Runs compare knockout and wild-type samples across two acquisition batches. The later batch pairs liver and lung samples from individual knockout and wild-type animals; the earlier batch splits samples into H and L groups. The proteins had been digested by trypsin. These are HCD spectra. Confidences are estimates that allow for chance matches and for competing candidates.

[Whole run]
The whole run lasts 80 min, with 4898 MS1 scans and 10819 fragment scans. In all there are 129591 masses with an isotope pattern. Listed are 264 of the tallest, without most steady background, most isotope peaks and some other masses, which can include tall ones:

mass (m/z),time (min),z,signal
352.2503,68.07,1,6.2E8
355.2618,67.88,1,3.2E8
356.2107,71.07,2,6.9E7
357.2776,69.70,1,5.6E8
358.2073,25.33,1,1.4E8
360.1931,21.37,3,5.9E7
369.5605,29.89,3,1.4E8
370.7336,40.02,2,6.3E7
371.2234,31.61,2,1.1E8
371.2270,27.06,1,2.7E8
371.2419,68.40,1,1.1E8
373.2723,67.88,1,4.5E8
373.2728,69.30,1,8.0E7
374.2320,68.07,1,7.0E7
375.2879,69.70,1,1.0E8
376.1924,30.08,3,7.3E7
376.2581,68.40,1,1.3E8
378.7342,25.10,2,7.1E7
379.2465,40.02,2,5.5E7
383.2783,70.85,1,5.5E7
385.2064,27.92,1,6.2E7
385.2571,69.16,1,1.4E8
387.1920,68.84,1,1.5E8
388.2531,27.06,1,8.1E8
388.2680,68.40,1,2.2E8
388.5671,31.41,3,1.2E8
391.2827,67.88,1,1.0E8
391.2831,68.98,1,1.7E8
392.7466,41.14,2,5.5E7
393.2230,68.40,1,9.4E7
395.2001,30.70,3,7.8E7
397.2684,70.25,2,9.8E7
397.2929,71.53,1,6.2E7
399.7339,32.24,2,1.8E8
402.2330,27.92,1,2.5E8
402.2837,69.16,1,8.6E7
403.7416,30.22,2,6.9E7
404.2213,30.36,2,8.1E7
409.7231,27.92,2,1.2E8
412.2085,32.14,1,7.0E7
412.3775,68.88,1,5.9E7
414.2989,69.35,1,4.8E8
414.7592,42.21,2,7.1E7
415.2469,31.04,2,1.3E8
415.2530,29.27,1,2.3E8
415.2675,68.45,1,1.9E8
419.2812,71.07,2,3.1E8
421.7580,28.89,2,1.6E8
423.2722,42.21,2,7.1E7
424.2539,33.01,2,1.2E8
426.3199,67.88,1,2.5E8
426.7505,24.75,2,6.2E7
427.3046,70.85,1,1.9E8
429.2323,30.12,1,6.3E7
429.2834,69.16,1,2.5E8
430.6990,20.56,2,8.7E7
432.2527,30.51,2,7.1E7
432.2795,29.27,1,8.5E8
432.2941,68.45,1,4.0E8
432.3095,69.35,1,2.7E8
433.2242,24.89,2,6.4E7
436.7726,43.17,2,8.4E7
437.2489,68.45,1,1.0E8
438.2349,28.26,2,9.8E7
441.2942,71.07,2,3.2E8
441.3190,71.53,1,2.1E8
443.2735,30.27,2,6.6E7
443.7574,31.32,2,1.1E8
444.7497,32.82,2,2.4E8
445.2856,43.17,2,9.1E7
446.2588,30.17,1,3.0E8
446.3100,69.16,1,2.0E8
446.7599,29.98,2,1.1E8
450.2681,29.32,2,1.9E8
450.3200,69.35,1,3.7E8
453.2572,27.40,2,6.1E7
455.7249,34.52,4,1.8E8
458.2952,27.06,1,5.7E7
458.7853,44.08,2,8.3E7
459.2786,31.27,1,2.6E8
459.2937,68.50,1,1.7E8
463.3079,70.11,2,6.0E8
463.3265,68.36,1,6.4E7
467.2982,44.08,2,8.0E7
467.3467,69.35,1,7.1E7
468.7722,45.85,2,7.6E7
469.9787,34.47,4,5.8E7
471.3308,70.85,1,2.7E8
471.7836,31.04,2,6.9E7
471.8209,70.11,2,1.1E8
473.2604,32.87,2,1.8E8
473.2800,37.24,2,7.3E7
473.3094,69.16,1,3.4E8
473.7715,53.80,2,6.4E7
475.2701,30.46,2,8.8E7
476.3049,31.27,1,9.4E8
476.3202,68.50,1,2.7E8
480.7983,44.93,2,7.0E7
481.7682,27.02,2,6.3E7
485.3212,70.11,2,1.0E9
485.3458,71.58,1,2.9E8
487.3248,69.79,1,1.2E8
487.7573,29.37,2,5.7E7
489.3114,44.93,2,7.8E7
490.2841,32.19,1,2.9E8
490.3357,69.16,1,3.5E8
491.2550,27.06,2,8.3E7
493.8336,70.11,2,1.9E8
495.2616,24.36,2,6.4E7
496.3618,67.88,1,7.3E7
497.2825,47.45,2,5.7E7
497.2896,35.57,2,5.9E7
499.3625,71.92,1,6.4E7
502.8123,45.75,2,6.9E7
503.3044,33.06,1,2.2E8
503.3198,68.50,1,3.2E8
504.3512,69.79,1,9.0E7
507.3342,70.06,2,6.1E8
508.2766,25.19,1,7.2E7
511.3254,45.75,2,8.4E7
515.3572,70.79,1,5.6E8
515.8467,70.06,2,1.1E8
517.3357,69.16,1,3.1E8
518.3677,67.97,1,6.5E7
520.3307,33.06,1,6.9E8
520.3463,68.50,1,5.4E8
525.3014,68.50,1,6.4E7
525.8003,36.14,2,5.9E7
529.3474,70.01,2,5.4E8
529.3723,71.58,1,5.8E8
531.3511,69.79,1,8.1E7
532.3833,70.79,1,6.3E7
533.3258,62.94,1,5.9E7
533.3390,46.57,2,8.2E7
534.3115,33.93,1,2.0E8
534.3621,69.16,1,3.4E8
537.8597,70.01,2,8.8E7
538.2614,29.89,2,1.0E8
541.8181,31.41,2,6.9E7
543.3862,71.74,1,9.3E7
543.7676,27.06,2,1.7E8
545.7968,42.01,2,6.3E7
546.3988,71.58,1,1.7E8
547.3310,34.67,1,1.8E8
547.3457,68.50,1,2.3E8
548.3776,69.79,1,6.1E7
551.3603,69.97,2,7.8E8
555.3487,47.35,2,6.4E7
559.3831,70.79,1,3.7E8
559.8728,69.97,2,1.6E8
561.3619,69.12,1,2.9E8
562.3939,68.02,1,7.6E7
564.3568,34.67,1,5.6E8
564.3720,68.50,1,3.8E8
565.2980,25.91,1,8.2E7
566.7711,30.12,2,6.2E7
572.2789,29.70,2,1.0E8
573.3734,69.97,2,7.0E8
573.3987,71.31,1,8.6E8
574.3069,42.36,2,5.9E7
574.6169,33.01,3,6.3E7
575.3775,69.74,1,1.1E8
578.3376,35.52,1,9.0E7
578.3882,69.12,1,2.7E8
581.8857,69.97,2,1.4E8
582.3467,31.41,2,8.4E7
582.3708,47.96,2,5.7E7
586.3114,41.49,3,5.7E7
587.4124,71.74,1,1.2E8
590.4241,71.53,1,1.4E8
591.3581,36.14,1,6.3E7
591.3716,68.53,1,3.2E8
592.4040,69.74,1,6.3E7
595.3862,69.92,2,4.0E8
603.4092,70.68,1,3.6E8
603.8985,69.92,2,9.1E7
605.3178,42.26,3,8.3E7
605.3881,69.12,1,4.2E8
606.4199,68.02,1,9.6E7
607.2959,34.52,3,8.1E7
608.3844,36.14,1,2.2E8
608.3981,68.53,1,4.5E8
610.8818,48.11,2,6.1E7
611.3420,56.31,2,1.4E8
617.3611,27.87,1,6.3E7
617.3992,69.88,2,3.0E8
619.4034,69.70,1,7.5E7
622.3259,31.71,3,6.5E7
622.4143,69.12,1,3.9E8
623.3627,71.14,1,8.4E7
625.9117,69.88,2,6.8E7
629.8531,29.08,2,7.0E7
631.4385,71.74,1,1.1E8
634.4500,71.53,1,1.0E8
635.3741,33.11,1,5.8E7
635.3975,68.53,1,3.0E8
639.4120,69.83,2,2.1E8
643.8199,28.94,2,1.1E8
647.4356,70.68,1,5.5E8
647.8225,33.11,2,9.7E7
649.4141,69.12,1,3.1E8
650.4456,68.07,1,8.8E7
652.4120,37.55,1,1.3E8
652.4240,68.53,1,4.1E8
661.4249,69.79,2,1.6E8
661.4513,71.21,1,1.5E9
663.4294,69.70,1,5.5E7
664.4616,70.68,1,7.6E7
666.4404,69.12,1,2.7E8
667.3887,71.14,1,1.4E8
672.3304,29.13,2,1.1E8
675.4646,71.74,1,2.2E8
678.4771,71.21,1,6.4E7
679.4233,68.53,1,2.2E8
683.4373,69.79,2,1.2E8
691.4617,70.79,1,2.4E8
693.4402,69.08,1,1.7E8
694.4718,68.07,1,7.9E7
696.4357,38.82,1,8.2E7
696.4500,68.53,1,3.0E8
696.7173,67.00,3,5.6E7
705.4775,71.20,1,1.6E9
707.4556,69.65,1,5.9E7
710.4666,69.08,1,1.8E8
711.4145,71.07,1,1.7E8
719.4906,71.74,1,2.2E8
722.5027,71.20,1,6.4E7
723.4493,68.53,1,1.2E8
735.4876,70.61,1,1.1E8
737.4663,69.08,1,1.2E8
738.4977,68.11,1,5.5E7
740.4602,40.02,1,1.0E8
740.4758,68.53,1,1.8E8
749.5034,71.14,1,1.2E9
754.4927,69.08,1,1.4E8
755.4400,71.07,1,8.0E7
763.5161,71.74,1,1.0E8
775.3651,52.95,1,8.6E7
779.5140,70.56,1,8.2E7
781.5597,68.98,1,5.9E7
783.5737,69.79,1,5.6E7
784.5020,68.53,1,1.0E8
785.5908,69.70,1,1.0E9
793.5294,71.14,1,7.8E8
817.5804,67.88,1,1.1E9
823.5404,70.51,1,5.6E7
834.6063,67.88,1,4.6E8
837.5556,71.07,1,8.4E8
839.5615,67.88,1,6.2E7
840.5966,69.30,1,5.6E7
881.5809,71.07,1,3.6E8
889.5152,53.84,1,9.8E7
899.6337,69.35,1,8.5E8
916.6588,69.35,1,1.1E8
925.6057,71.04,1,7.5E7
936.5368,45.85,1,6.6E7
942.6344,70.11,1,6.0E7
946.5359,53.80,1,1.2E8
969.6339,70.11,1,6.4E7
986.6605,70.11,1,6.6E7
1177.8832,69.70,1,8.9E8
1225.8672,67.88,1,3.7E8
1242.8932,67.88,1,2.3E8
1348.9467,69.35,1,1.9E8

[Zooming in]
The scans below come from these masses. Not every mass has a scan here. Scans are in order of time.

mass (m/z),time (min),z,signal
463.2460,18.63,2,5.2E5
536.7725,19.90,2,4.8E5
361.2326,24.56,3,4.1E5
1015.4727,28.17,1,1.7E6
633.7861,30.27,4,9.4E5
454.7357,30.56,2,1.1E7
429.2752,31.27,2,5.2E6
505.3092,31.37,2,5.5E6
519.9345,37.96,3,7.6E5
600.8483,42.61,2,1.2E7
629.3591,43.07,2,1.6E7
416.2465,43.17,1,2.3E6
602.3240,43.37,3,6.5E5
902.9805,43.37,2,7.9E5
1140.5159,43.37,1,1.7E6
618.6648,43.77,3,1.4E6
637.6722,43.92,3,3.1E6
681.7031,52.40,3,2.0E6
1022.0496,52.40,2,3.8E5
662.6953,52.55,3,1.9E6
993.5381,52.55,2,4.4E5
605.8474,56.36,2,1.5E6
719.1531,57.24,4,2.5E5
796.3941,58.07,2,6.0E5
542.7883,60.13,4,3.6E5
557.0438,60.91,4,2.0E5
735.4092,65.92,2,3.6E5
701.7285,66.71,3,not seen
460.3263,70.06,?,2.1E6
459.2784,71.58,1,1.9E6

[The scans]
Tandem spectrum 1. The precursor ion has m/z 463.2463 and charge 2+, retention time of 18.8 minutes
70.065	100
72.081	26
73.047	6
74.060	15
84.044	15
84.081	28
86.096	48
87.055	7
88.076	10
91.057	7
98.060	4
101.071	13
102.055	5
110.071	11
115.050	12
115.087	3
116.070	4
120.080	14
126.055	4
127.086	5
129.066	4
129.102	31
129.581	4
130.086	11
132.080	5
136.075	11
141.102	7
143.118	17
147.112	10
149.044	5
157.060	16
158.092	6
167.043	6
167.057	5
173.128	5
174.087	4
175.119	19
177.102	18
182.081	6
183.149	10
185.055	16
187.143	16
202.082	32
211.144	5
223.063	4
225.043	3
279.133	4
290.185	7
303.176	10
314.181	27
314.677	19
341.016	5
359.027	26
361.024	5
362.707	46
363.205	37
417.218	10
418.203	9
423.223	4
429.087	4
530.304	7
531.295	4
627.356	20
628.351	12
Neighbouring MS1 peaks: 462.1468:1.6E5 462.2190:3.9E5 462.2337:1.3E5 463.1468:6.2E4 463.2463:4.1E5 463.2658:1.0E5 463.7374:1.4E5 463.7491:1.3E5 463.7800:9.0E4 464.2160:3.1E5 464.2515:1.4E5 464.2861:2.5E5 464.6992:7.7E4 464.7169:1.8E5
Ions assigned: 175.119 (y1); 303.176 (y3); 417.218 (y4); 530.304 (y5); 627.356 (y6); 314.181 (y6(2+)); 362.707 (y7(2+)); 202.082 (b2); 158.092 (y1-NH3); 185.055 (b2-NH3); 174.087 (a2); 70.065 (imm(P)); 86.096 (imm(L/I)); 87.055 (imm(N))
Top hit: SNPPLNGAR (75%); else SNPPINGAR (25%)

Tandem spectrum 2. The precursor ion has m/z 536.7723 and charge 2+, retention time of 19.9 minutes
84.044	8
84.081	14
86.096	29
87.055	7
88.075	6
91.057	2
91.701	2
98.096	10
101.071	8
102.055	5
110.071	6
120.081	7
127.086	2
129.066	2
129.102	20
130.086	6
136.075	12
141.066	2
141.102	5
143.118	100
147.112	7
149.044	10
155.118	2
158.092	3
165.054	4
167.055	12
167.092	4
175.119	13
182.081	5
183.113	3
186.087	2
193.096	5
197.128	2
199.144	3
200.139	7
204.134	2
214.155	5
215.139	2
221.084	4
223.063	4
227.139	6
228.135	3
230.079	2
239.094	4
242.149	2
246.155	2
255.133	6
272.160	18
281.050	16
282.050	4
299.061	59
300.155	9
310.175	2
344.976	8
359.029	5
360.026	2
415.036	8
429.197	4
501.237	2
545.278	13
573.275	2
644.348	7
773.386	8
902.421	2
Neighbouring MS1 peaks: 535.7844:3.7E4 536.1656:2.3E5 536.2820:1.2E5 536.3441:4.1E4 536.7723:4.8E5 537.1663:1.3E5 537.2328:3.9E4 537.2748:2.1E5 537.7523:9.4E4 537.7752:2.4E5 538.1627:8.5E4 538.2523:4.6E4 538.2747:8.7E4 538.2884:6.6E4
Ions assigned: 175.119 (y1); 246.155 (y2); 545.278 (y5); 644.348 (y6); 773.386 (y7); 902.421 (y8); 300.155 (b2); 429.197 (b3); 158.092 (y1-NH3); 143.118 (a1); 272.160 (a2); 84.044 (imm(E-H2O)); 86.096 (imm(L/I)); 87.055 (imm(N)); 101.071 (imm(Q)); 102.055 (imm(E))
Top hit: (cam)-LEEVGNQAR (75%)

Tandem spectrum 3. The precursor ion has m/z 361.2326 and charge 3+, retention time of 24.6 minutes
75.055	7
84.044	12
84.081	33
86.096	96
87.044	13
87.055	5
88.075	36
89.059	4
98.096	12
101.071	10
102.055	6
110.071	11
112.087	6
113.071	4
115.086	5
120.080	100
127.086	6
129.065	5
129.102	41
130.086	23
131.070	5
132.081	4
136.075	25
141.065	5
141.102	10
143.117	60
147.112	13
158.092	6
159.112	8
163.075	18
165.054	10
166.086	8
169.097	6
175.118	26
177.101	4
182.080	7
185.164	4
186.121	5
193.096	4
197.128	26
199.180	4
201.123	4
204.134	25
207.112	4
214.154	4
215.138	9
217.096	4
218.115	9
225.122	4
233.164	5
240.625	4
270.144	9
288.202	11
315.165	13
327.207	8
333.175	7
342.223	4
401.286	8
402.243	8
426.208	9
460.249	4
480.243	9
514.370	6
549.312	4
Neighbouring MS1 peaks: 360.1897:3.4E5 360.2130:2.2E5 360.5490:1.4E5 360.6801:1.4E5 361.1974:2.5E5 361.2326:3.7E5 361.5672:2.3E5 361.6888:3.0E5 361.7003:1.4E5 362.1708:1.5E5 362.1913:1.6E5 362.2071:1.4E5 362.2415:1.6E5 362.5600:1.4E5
Ions assigned: 175.118 (y1); 288.202 (y2); 401.286 (y3); 514.370 (y4); 342.223 (b2); 158.092 (y1-NH3); 84.044 (imm(E-H2O)); 86.096 (imm(L/I)); 102.055 (imm(E)); 112.087 (imm(R-NH3))
Top hit: RK(cam)PELILR (20%); else (cam)-RKPELILR (10%); else (cam)-RKPEIILR (10%)

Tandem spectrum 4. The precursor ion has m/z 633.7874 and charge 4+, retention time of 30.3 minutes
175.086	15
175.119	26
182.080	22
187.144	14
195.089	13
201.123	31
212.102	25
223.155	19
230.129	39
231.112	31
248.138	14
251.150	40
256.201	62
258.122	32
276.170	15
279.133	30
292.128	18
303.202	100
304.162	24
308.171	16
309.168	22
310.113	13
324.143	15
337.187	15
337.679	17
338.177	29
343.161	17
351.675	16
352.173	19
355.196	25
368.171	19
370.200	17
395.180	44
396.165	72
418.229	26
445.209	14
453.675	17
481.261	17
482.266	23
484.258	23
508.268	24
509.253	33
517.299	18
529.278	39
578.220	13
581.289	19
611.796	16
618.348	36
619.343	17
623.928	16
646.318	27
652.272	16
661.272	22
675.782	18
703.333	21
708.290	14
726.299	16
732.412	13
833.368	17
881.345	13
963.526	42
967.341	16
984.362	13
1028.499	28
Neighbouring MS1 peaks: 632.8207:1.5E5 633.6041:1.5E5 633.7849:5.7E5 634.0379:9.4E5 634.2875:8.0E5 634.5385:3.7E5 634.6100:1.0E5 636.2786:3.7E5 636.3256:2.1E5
Ions assigned: 303.202 (y3); 418.229 (y4); 517.299 (y5); 618.348 (y6); 1028.499 (y10); 611.796 (y11(2+)); 623.928 (y17(3+)); 833.368 (y16-H2O(2+)); 258.122 (b2-H2O); 395.180 (b3-H2O); 396.165 (b3-NH3); 508.268 (b4-H2O); 509.253 (b4-NH3); 646.318 (b5-NH3); 445.209 (b7-NH3(2+)); 248.138 (a2)
Top hit: QFHLHWGSSDDH(cam)GSEHTVDGVK (15%); else QFHLHWGSSDDHGSEH(cam)TVDGVK (10%); else QFHLH(cam)WGSSDDHGSEHTVDGVK (10%)

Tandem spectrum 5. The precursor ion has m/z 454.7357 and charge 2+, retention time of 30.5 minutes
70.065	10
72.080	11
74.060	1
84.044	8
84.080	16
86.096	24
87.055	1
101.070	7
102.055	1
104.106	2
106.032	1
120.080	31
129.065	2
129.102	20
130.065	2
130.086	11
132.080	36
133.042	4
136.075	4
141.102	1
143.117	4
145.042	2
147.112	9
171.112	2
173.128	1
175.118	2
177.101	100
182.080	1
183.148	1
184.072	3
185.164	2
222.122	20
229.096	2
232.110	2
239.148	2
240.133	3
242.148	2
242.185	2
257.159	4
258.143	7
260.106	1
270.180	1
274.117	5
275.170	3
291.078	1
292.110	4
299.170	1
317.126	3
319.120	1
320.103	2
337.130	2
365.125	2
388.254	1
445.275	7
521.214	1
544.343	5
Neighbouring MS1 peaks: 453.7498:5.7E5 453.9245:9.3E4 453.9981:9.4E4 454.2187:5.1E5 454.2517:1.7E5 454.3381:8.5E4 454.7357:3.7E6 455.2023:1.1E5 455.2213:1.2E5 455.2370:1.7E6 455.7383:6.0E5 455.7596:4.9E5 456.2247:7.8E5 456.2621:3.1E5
Ions assigned: 147.112 (y1); 275.170 (y2); 388.254 (y3); 445.275 (y4); 544.343 (y5); 365.125 (b2); 521.214 (b4); 129.102 (y1-H2O); 130.086 (y1-NH3); 257.159 (y2-H2O); 258.143 (y2-NH3); 177.101 (a1); 337.130 (a2); 143.117 (int(GL-CO)); 171.112 (int(GL)); 232.110 (int(C(cam)V-CO)); 242.148 (int(LQ)); 260.106 (int(C(cam)V)); 270.180 (int(VGL)); 299.170 (int(GLQ)); 317.126 (int(C(cam)VG)); 72.080 (imm(V)); 84.044 (imm(Q-NH3)); 84.080 (imm(K-NH3)); 86.096 (imm(L/I)); 101.070 (imm(Q)); 120.080 (imm(F)); 133.042 (imm(C(cam)))
Top hit: (cam)-FC(cam)VGLQK (75%)

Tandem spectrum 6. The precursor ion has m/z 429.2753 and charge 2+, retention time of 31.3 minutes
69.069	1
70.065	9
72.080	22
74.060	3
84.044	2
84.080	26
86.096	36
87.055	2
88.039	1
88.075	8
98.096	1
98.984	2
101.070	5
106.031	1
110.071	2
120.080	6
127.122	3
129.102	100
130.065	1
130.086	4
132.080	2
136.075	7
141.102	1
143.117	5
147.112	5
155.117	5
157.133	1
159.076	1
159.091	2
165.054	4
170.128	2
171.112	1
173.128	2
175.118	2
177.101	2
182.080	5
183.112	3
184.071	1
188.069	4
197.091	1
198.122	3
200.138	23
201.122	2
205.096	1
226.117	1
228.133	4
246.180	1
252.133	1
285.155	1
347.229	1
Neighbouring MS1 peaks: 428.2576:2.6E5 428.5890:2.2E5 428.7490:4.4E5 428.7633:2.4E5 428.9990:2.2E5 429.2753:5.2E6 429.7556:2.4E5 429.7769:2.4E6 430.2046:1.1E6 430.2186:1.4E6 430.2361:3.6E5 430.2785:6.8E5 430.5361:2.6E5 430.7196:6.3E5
Ions assigned: 147.112 (y1); 246.180 (y2); 347.229 (y3); 228.133 (b2); 285.155 (b3); 130.086 (y1-NH3); 129.102 (a1); 200.138 (a2); 143.117 (int(GI-CO)); 171.112 (int(GI)); 173.128 (int(TV-CO)); 183.112 (int(TV-H2O)); 201.122 (int(TV)); 72.080 (imm(V)); 74.060 (imm(T)); 84.080 (imm(K-NH3)); 86.096 (imm(L/I))
Top hit: (cam)-VAGILTVK (35%)

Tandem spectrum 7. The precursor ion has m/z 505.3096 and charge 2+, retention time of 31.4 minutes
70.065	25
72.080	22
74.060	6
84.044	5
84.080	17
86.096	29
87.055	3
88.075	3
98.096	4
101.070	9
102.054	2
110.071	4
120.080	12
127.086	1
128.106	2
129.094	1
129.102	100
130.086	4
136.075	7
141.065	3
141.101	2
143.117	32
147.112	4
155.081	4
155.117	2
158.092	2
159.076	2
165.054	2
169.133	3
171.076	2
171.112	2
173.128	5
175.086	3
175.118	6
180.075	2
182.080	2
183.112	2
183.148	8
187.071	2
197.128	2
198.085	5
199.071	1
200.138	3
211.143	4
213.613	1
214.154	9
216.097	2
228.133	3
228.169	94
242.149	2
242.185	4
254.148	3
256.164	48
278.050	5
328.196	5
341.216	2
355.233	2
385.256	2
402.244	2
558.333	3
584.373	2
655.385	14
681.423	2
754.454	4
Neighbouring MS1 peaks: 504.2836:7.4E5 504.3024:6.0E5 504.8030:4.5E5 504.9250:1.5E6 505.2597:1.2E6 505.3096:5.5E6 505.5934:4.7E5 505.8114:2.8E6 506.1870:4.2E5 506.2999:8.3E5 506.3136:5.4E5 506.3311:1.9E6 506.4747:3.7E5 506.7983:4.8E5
Ions assigned: 175.118 (y1); 402.244 (y4); 558.333 (y6); 655.385 (y7); 328.196 (y7(2+)); 754.454 (y8); 256.164 (b2); 355.233 (b3); 158.092 (y1-NH3); 129.102 (a1); 228.169 (a2); 127.086 (int(PG-CO)); 155.081 (int(PG)); 169.133 (int(VP-CO)); 197.128 (int(VP)); 228.133 (int(VGA)); 254.148 (int(VPG)); 70.065 (imm(P)); 72.080 (imm(V))
Top hit: (cam)-VVVPGVVGAR (45%)

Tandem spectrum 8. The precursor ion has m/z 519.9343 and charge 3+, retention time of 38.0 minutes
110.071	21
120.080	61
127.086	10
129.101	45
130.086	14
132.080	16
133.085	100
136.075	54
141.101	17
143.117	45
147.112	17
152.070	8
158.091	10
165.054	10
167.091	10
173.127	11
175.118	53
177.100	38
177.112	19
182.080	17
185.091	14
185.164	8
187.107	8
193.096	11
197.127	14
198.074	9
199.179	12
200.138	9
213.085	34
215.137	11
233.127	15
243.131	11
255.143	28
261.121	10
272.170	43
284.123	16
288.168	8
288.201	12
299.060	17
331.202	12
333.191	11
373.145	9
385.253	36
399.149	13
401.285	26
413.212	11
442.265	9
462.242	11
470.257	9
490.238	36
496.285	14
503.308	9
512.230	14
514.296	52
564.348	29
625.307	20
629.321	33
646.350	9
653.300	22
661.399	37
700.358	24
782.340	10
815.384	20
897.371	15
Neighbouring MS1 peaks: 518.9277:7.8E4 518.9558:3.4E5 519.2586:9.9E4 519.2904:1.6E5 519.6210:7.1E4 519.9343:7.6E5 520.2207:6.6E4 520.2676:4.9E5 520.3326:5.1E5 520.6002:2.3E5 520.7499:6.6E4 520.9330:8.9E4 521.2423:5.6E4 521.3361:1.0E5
Ions assigned: 175.118 (y1); 272.170 (y2); 385.253 (y3); 514.296 (y4); 629.321 (y5); 700.358 (y6); 815.384 (y7); 333.191 (b2); 646.350 (b5); 158.091 (y1-NH3); 255.143 (y2-NH3); 496.285 (y4-H2O); 177.100 (a1); 284.123 (int(APD)); 399.149 (int(PDAD)); 442.265 (int(KLEA)); 120.080 (imm(F))
Top hit: (cam)-FKLEAPDADELPR (75%)

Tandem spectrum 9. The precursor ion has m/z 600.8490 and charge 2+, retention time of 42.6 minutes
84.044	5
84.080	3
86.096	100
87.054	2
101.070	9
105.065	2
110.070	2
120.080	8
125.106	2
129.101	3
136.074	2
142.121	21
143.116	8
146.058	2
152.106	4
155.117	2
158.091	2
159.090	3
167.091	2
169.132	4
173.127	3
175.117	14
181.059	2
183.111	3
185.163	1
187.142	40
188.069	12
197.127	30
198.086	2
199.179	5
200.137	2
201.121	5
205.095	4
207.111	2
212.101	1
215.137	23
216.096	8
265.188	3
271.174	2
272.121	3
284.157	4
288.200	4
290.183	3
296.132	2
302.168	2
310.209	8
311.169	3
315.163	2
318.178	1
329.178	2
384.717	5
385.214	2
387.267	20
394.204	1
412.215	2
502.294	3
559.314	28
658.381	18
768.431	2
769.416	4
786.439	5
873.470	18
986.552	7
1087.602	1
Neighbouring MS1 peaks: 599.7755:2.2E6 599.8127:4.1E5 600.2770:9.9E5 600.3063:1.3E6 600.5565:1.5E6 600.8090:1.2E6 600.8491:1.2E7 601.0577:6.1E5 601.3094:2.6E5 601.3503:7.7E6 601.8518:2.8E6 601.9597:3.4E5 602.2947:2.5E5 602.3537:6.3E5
Ions assigned: 175.117 (y1); 288.200 (y2); 387.267 (y3); 502.294 (y4); 559.314 (y5); 658.381 (y6); 786.439 (y7); 873.470 (y8); 986.552 (y9); 1087.602 (y10); 215.137 (b2); 158.091 (y1-NH3); 271.174 (y2-NH3); 768.431 (y7-H2O); 769.416 (y7-NH3); 384.717 (y7-H2O(2+)); 385.214 (y7-NH3(2+)); 197.127 (b2-H2O); 310.209 (b3-H2O); 187.142 (a2); 173.127 (int(LS-CO)); 183.111 (int(LS-H2O)); 198.086 (int(SQ-H2O)); 201.121 (int(LS)); 216.096 (int(SQ)); 272.121 (int(VGD)); 284.157 (int(TLS-H2O)); 302.168 (int(TLS)); 311.169 (int(LSQ-H2O)); 315.163 (int(SQV)); 329.178 (int(LSQ)); 84.044 (imm(Q-NH3)); 86.096 (imm(L/I)); 101.070 (imm(Q))
Top hit: ITLSQVGDVLR (99%)

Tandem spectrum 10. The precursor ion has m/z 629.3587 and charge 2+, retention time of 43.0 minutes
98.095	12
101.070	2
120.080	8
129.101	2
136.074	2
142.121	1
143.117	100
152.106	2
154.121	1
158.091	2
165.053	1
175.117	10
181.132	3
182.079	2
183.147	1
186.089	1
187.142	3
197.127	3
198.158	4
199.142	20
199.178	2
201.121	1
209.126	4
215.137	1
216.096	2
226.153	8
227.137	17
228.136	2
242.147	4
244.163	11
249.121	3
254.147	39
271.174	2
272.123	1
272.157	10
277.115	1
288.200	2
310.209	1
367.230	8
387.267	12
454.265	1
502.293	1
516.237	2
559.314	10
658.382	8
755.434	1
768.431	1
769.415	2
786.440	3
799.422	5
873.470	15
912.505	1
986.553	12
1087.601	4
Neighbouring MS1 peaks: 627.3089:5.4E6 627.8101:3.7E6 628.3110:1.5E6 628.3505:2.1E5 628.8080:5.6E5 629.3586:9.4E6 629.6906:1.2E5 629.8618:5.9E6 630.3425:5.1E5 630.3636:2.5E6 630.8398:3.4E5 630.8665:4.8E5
Relative to scan 9, this peptide measures about 57.02 Da heavier. The peaks in common include scan 9's y3, y4, y5, y6, y7, y8, y9 and y10. Shifted by that mass: that scan's b2 to 272.157.
Ions assigned: 175.117 (y1); 288.200 (y2); 387.267 (y3); 502.293 (y4); 559.314 (y5); 658.382 (y6); 786.440 (y7); 873.470 (y8); 986.553 (y9); 1087.601 (y10); 272.157 (b2); 158.091 (y1-NH3); 271.174 (y2-NH3); 768.431 (y7-H2O); 769.415 (y7-NH3); 254.147 (b2-H2O); 367.230 (b3-H2O); 454.265 (b4-H2O); 143.117 (a1); 244.163 (a2); 187.142 (int(TL-CO)); 197.127 (int(TL-H2O)); 201.121 (int(LS)); 215.137 (int(TL)); 216.096 (int(SQ)); 272.123 (int(VGD)); 101.070 (imm(Q))
Top hit: (cam)-ITLSQVGDVLR (90%)

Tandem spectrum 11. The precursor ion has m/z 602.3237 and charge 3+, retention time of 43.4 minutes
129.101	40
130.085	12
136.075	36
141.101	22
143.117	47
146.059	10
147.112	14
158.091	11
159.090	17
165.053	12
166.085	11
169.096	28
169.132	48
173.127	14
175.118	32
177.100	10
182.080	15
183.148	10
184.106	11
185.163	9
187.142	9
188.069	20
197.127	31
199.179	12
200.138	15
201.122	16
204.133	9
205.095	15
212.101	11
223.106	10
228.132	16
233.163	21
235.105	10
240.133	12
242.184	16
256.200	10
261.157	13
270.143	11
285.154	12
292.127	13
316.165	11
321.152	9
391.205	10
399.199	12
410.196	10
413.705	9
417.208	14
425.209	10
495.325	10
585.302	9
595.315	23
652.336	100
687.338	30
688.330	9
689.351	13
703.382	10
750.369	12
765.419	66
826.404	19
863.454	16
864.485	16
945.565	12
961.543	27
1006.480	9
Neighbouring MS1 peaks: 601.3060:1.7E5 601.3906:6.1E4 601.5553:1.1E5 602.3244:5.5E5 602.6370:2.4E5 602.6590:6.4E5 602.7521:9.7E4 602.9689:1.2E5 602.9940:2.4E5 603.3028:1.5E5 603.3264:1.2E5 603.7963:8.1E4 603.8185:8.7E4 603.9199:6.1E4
Ions assigned: 175.118 (y1); 425.209 (y3); 595.315 (y5); 652.336 (y6); 765.419 (y7); 864.485 (y8); 961.543 (y9); 169.096 (b2); 316.165 (b3); 417.208 (b4); 585.302 (b6); 158.091 (y1-NH3); 321.152 (y2-NH3); 399.199 (b4-H2O); 826.404 (b9-H2O); 141.101 (a2); 228.132 (int(LGG)); 270.143 (int(TPA)); 136.075 (imm(Y))
Top hit: PAFTPATGTPVLGGLSYR (99%)

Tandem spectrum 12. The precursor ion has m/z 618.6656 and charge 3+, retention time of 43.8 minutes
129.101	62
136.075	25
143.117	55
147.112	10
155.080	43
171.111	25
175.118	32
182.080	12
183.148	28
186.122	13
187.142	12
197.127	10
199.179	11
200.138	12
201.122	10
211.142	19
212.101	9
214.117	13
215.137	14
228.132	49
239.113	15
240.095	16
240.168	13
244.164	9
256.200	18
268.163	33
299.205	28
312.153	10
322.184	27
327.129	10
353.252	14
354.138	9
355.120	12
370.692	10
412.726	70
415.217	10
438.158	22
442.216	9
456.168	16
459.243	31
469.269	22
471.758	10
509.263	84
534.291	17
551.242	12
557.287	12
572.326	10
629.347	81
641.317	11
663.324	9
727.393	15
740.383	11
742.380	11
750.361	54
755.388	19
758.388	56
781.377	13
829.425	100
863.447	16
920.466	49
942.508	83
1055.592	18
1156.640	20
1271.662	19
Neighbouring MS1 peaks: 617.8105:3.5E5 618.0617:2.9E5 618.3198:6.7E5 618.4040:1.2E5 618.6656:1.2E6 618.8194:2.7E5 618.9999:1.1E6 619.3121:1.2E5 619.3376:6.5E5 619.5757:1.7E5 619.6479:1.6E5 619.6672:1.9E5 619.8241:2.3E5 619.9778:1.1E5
Ions assigned: 175.118 (y1); 322.184 (y2); 459.243 (y3); 572.326 (y4); 629.347 (y5); 758.388 (y6); 829.425 (y7); 415.217 (y7(2+)); 942.508 (y8); 471.758 (y8(2+)); 1055.592 (y9); 1156.640 (y10); 1271.662 (y11); 171.111 (b2); 228.132 (b3); 442.216 (y3-NH3); 740.383 (y6-H2O); 370.692 (y6-H2O(2+)); 755.388 (y13-H2O(2+)); 781.377 (b8-H2O); 143.117 (a2); 200.138 (a3); 187.142 (int(TI-CO)); 197.127 (int(TI-H2O)); 214.117 (int(GGV)); 215.137 (int(TI))
Top hit: IGGVQQDTILAEGLHFR (99%)

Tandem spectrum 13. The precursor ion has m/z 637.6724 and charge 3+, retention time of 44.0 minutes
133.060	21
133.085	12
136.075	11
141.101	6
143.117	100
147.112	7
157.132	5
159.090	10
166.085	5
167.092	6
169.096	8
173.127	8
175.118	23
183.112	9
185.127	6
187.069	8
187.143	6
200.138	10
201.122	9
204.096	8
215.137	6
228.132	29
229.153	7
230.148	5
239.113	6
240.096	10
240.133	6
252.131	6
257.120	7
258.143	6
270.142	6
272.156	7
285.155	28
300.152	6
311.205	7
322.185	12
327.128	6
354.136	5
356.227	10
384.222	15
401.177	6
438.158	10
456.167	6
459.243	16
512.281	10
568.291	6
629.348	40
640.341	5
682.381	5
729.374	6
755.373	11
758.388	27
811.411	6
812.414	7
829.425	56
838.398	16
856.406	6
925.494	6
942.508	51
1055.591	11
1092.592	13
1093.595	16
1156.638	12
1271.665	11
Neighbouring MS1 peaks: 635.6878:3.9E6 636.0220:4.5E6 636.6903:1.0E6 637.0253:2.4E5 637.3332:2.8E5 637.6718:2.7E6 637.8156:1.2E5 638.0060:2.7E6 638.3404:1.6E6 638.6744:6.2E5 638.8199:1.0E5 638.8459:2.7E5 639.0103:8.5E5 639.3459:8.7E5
Compared with scan 12, the neutral mass is about 57.02 Da heavier. Shared peaks include scan 12's y3, y5, y6, y7, y8, y9, y10 and y11. Moved by the same mass: that scan's b2 to 228.132, b3 to 285.155.
Ions assigned: 175.118 (y1); 322.185 (y2); 459.243 (y3); 629.348 (y5); 758.388 (y6); 829.425 (y7); 942.508 (y8); 1055.591 (y9); 1156.638 (y10); 1271.665 (y11); 228.132 (b2); 285.155 (b3); 384.222 (b4); 512.281 (b5); 640.341 (b6); 856.406 (b8); 811.411 (y7-H2O); 838.398 (b8-H2O); 143.117 (a1); 200.138 (a2); 356.227 (a4); 157.132 (int(LA-CO)); 185.127 (int(LA)); 187.069 (int(EG)); 187.143 (int(TI-CO)); 215.137 (int(TI)); 257.120 (int(QQ)); 300.152 (int(EGL))
Top hit: (cam)-IGGVQQDTILAEGLHFR (75%)

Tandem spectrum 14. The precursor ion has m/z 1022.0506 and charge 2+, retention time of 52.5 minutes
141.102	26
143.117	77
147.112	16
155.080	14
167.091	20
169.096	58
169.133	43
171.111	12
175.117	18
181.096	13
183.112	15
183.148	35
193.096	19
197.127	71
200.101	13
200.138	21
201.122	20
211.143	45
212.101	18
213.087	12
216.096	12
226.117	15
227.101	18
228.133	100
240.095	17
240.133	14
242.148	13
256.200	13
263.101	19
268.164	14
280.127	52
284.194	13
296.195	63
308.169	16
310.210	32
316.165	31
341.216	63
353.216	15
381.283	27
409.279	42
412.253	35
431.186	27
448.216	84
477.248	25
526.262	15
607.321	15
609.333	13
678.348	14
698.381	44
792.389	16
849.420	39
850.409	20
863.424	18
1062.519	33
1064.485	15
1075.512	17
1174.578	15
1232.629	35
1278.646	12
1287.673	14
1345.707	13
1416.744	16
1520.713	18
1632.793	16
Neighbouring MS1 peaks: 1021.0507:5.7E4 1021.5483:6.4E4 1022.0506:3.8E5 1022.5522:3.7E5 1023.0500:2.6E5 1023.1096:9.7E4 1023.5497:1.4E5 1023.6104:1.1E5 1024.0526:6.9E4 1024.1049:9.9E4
Ions assigned: 147.112 (y1); 477.248 (y4); 792.389 (y7); 863.424 (y8); 1062.519 (y10); 1232.629 (y12); 1345.707 (y13); 1416.744 (y14); 171.111 (b1); 228.133 (b2); 341.216 (b3); 412.253 (b4); 698.381 (b7); 609.333 (b6-H2O); 143.117 (a1); 200.138 (a2); 242.148 (int(GIA)); 284.194 (int(LGI))
Top hit: (cam)-IGIASQALGIAQASLDC(cam)AVK (90%)

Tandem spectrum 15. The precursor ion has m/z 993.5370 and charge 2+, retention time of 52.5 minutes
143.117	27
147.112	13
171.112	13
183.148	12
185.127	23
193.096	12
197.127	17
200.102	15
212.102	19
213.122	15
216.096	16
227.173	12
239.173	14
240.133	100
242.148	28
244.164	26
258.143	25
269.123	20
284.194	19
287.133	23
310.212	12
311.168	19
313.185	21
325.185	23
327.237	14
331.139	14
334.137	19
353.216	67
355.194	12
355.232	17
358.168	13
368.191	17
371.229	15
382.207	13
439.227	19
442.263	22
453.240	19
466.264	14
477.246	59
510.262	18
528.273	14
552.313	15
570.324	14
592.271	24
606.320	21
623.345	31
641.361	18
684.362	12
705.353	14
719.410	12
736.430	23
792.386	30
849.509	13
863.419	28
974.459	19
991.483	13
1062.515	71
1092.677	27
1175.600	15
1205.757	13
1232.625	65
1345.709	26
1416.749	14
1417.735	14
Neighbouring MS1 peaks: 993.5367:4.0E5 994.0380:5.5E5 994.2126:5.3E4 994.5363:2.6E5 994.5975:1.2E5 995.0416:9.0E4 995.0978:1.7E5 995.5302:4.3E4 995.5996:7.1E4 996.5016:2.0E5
Relative to scan 14, this peptide measures about 57.03 Da lighter. Shared peaks include that scan's y1, y4, y7, y8, y10, y12, y13 and y14. Shifted by that mass: scan 14's b2 to 171.112, b3 to 284.194, b4 to 355.232, b7 to 641.361.
Ions assigned: 147.112 (y1); 477.246 (y4); 592.271 (y5); 705.353 (y6); 792.386 (y7); 863.419 (y8); 991.483 (y9); 1062.515 (y10); 1175.600 (y11); 1232.625 (y12); 1345.709 (y13); 1416.749 (y14); 171.112 (b2); 284.194 (b3); 355.232 (b4); 442.263 (b5); 570.324 (b6); 641.361 (b7); 974.459 (y9-NH3); 552.313 (b6-H2O); 623.345 (b7-H2O); 736.430 (b8-H2O); 143.117 (a2); 327.237 (a4); 185.127 (int(IA)); 200.102 (int(QA)); 216.096 (int(SQ)); 242.148 (int(GIA)); 269.123 (int(ASQ-H2O)); 287.133 (int(ASQ)); 313.185 (int(QAL)); 331.139 (int(C(cam)AV)); 358.168 (int(ASQA))
Top hit: IGIASQALGIAQASLDC(cam)AVK (99%)

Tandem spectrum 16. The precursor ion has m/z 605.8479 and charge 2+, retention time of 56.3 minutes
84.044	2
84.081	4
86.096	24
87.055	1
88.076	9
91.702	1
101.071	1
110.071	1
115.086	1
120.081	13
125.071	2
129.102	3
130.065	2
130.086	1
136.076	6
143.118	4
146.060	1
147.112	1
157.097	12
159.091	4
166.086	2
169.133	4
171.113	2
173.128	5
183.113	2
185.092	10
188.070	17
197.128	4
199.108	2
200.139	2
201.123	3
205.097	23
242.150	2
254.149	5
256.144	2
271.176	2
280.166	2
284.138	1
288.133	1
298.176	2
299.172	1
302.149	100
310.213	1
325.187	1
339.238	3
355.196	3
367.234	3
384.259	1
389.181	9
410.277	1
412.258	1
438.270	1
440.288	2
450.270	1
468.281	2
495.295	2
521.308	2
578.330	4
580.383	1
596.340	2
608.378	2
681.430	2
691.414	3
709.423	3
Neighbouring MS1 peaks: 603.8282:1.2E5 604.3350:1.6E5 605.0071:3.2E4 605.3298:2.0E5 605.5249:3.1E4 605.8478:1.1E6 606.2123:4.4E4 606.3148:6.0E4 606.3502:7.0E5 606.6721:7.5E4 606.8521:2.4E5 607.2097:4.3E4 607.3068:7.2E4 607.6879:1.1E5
Ions assigned: 205.097 (y1); 302.149 (y2); 389.181 (y3); 199.108 (b2); 298.176 (b3); 355.196 (b4); 468.281 (b5); 596.340 (b7); 709.423 (b8); 284.138 (y2-H2O); 280.166 (b3-H2O); 450.270 (b5-H2O); 521.308 (b6-H2O); 578.330 (b7-H2O); 691.414 (b8-H2O); 171.113 (a2); 440.288 (a5); 681.430 (a8); 129.102 (int(VG-CO)); 157.097 (int(VG)); 169.133 (int(PV-CO)); 173.128 (int(IS-CO)); 183.113 (int(IS-H2O)); 185.092 (int(SP)); 197.128 (int(PV)); 201.123 (int(IS)); 242.150 (int(GIA)); 254.149 (int(PVG)); 299.172 (int(GIAG)); 367.234 (int(PVGI)); 438.270 (int(PVGIA)); 495.295 (int(PVGIAG)); 86.096 (imm(L/I)); 159.091 (imm(W))
Top hit: TPVGIAGLISPW (99%)

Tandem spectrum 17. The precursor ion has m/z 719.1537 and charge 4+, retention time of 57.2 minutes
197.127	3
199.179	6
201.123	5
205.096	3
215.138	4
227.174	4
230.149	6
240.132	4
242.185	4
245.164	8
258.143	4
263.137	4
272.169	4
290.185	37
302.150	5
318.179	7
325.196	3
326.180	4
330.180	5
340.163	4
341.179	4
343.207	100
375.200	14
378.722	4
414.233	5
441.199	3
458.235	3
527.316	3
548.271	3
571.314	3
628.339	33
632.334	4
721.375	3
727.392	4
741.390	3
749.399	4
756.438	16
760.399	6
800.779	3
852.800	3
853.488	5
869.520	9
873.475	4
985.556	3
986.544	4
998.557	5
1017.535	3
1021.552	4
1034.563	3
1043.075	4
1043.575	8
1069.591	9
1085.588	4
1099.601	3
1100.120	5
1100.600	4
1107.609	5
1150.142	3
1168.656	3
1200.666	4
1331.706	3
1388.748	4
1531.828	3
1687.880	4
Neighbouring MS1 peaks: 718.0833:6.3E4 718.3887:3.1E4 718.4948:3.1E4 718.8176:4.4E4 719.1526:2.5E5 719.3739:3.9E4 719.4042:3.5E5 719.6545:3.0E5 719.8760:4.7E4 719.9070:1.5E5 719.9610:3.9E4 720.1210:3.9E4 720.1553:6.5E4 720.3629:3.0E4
Ions assigned: 343.207 (y3); 458.235 (y4); 571.314 (y5); 628.339 (y6); 756.438 (y7); 378.722 (y7(2+)); 869.520 (y8); 998.557 (y9); 1069.591 (y10); 1168.656 (y11); 985.556 (y18(2+)); 1043.075 (y19(2+)); 1099.601 (y20(2+)); 1150.142 (y21(2+)); 1200.666 (y22(2+)); 800.779 (y22(3+)); 852.800 (y24(3+)); 318.179 (b2); 375.200 (b3); 325.196 (y3-H2O); 326.180 (y3-NH3); 1034.563 (y19-NH3(2+)); 290.185 (a2); 197.127 (int(TL-H2O)); 201.123 (int(VT)); 205.096 (int(FG)); 215.138 (int(TL)); 240.132 (int(GVT-H2O)); 242.185 (int(LK)); 258.143 (int(GVT)); 414.233 (int(KGLD)); 1043.575 (y19(2+) 13C)
Top hit: (cam)-IFGVTTLDIVRANTFVAELKGLDPAR (70%)

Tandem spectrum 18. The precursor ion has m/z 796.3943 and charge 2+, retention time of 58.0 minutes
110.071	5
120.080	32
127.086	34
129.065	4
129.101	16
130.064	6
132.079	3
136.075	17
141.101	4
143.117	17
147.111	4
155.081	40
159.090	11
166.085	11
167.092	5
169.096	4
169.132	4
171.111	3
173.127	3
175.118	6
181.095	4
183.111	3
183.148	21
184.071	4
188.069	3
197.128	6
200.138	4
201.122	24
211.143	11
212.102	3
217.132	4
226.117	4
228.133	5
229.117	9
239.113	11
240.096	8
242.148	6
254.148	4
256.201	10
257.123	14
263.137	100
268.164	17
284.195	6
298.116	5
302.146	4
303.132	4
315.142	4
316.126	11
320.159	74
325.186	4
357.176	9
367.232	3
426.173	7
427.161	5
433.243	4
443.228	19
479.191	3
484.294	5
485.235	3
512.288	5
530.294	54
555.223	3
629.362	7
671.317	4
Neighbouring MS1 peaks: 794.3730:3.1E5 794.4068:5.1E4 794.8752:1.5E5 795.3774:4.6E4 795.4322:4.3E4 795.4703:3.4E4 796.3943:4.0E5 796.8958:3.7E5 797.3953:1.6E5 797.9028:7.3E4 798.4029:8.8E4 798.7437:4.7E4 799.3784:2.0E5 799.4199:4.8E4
Ions assigned: 166.085 (y1); 263.137 (y2); 320.159 (y3); 433.243 (y4); 530.294 (y5); 629.362 (y6); 229.117 (b2); 357.176 (b3); 485.235 (b4); 671.317 (b5); 302.146 (y3-H2O); 201.122 (a2); 127.086 (int(GP-CO)); 143.117 (int(LG-CO)); 155.081 (int(GP)); 169.132 (int(VP-CO)); 171.111 (int(LG)); 183.148 (int(PL-CO)); 197.128 (int(VP)); 211.143 (int(PL)); 242.148 (int(IQ)); 257.123 (int(QQ)); 268.164 (int(PLG)); 298.116 (int(WE-H2O)); 315.142 (int(QW)); 316.126 (int(WE)); 367.232 (int(VPLG)); 479.191 (int(WEY)); 120.080 (imm(F)); 136.075 (imm(Y)); 159.090 (imm(W))
Top hit: DIQQWEYVPLGPF (99%)

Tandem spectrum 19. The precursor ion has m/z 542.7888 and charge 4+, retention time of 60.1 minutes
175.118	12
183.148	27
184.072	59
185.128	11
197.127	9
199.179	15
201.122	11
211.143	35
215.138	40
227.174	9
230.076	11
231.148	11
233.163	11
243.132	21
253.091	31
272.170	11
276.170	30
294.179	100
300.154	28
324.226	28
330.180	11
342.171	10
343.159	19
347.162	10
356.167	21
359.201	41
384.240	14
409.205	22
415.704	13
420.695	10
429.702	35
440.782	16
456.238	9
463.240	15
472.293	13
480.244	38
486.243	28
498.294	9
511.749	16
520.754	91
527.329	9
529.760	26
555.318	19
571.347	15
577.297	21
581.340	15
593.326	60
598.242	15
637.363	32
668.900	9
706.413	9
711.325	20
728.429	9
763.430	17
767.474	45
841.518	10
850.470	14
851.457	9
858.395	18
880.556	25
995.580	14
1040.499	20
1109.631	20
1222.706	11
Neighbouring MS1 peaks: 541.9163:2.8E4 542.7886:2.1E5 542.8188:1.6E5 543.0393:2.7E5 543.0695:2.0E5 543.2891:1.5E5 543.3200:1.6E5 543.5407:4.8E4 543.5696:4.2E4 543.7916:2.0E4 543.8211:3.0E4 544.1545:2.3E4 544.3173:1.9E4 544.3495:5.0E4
Ions assigned: 294.179 (y2); 409.205 (y3); 480.244 (y4); 593.326 (y5); 706.413 (y6); 763.430 (y7); 850.470 (y8); 253.091 (b2); 598.242 (b5); 711.325 (b6); 356.167 (b6(2+)); 858.395 (b7); 429.702 (b7(2+)); 486.243 (b8(2+)); 529.760 (b9(2+)); 276.170 (y2-H2O); 347.162 (b6-H2O(2+)); 420.695 (b7-H2O(2+)); 1040.499 (b9-H2O); 520.754 (b9-H2O(2+)); 577.297 (b10-H2O(2+)); 185.128 (int(LA)); 199.179 (int(IL-CO)); 201.122 (int(LS)); 227.174 (int(IL)); 300.154 (int(LAD))
Top hit: DHHAHLFLSIFSGILADFK (99%)

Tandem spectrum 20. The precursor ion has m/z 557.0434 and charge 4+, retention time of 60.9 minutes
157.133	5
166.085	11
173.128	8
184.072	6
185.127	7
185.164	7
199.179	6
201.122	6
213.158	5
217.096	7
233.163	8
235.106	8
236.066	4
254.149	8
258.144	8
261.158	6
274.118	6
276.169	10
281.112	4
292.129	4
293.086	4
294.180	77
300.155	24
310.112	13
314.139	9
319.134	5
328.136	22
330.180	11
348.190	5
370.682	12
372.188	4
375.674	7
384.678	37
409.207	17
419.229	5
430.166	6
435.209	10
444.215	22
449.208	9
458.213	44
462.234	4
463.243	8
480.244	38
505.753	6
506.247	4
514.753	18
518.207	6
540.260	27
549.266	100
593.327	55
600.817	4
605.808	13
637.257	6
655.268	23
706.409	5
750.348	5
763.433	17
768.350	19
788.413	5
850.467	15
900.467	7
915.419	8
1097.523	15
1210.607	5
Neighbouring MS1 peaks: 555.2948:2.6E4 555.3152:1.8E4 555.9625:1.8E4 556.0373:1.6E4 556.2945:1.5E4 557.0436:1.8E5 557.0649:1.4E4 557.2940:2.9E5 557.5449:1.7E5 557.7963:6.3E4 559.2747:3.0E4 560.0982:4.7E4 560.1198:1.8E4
Ions assigned: 294.180 (y2); 409.207 (y3); 480.244 (y4); 593.327 (y5); 706.409 (y6); 763.433 (y7); 850.467 (y8); 310.112 (b2); 518.207 (b4); 655.268 (b5); 328.136 (b5(2+)); 768.350 (b6); 384.678 (b6(2+)); 915.419 (b7); 458.213 (b7(2+)); 514.753 (b8(2+)); 276.169 (y2-H2O); 462.234 (y4-H2O); 637.257 (b5-H2O); 319.134 (b5-H2O(2+)); 375.674 (b6-H2O(2+)); 449.208 (b7-H2O(2+)); 505.753 (b8-H2O(2+)); 1097.523 (b9-H2O); 549.266 (b9-H2O(2+)); 1210.607 (b10-H2O); 605.808 (b10-H2O(2+)); 157.133 (int(LA-CO)); 173.128 (int(LS-CO)); 185.127 (int(LA)); 201.122 (int(LS)); 217.096 (int(FS-H2O)); 233.163 (int(LF-CO)); 235.106 (int(FS)); 258.144 (int(SGI)); 261.158 (int(LF)); 274.118 (int(FSG-H2O)); 292.129 (int(FSG)); 300.155 (int(LAD)); 330.180 (int(FLS-H2O)); 348.190 (int(FLS))
Top hit: (cam)-DHHAHLFLSIFSGILADFK (40%); else DH(cam)HAHLFLSIFSGILADFK (30%)

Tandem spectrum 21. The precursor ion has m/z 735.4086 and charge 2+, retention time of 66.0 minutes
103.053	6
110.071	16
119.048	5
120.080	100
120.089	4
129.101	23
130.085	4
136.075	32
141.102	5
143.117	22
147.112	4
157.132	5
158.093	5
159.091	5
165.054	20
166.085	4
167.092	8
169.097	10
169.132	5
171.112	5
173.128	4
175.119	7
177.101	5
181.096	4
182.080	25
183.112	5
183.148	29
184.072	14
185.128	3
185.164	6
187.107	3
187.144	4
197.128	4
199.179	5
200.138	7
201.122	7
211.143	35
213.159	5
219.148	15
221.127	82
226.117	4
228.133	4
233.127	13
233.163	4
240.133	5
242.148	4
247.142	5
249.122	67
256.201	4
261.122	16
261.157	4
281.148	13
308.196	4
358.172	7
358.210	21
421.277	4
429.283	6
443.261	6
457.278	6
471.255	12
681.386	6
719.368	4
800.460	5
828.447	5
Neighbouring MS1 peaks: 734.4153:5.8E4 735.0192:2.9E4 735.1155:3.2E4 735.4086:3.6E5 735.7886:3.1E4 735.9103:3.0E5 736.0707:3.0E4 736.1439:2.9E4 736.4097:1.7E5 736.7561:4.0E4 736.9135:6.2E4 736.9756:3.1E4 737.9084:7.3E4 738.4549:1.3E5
Ions assigned: 182.080 (y1); 281.148 (y2); 249.122 (b2); 719.368 (b6); 221.127 (a2); 183.148 (int(IP-CO)); 211.143 (int(IP)); 219.148 (int(FV-CO)); 233.127 (int(PY-CO)); 247.142 (int(FV)); 261.122 (int(PY)); 308.196 (int(PLP)); 358.210 (int(FIP)); 457.278 (int(PLFV)); 120.080 (imm(F)); 136.075 (imm(Y))
Top hit: TFIPYPLPLFVY (30%)

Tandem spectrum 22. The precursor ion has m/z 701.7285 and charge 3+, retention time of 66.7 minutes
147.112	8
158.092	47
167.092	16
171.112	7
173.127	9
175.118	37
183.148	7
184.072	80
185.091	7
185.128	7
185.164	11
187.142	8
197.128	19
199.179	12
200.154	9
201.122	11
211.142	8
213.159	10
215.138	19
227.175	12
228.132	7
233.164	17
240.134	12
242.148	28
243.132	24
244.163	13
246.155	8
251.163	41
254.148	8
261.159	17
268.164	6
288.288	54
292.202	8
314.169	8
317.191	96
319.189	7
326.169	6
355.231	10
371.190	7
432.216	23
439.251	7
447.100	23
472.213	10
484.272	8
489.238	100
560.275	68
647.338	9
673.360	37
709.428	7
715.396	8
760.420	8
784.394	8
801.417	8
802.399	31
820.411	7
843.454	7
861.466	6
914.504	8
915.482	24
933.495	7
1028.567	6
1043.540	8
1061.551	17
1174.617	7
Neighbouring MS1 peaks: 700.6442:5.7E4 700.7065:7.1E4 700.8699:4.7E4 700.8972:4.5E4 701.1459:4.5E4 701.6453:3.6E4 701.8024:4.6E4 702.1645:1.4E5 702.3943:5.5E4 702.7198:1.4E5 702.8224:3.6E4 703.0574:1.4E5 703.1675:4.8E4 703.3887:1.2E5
Ions assigned: none
Top hit: no reliable match

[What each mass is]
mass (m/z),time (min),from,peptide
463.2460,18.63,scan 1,SNPPLNGAR (I or L uncertain)
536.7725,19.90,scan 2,(cam)-LEEVGNQAR (uncertain)
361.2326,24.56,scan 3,RK(cam)PELILR (only a guess)
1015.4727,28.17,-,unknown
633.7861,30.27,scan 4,QFHLHWGSSDDH(cam)GSEHTVDGVK (only a guess)
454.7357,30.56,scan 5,(cam)-FC(cam)VGLQK (uncertain)
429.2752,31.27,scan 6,(cam)-VAGILTVK (only a guess)
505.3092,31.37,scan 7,(cam)-VVVPGVVGAR (only a guess)
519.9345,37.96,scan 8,(cam)-FKLEAPDADELPR (uncertain)
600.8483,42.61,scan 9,ITLSQVGDVLR
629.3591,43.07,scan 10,(cam)-ITLSQVGDVLR
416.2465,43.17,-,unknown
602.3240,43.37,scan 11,PAFTPATGTPVLGGLSYR
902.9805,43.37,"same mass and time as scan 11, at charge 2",PAFTPATGTPVLGGLSYR
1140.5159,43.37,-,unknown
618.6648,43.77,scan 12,IGGVQQDTILAEGLHFR
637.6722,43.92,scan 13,(cam)-IGGVQQDTILAEGLHFR (uncertain)
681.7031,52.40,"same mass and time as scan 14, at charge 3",(cam)-IGIASQALGIAQASLDC(cam)AVK
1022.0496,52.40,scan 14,(cam)-IGIASQALGIAQASLDC(cam)AVK
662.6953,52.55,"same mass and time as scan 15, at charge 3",IGIASQALGIAQASLDC(cam)AVK
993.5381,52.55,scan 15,IGIASQALGIAQASLDC(cam)AVK
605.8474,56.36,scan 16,TPVGIAGLISPW
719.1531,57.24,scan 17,(cam)-IFGVTTLDIVRANTFVAELKGLDPAR (uncertain)
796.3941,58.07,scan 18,DIQQWEYVPLGPF
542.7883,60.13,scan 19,DHHAHLFLSIFSGILADFK
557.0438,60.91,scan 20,(cam)-DHHAHLFLSIFSGILADFK (only a guess)
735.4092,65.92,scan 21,TFIPYPLPLFVY (only a guess)
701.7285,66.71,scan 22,unknown
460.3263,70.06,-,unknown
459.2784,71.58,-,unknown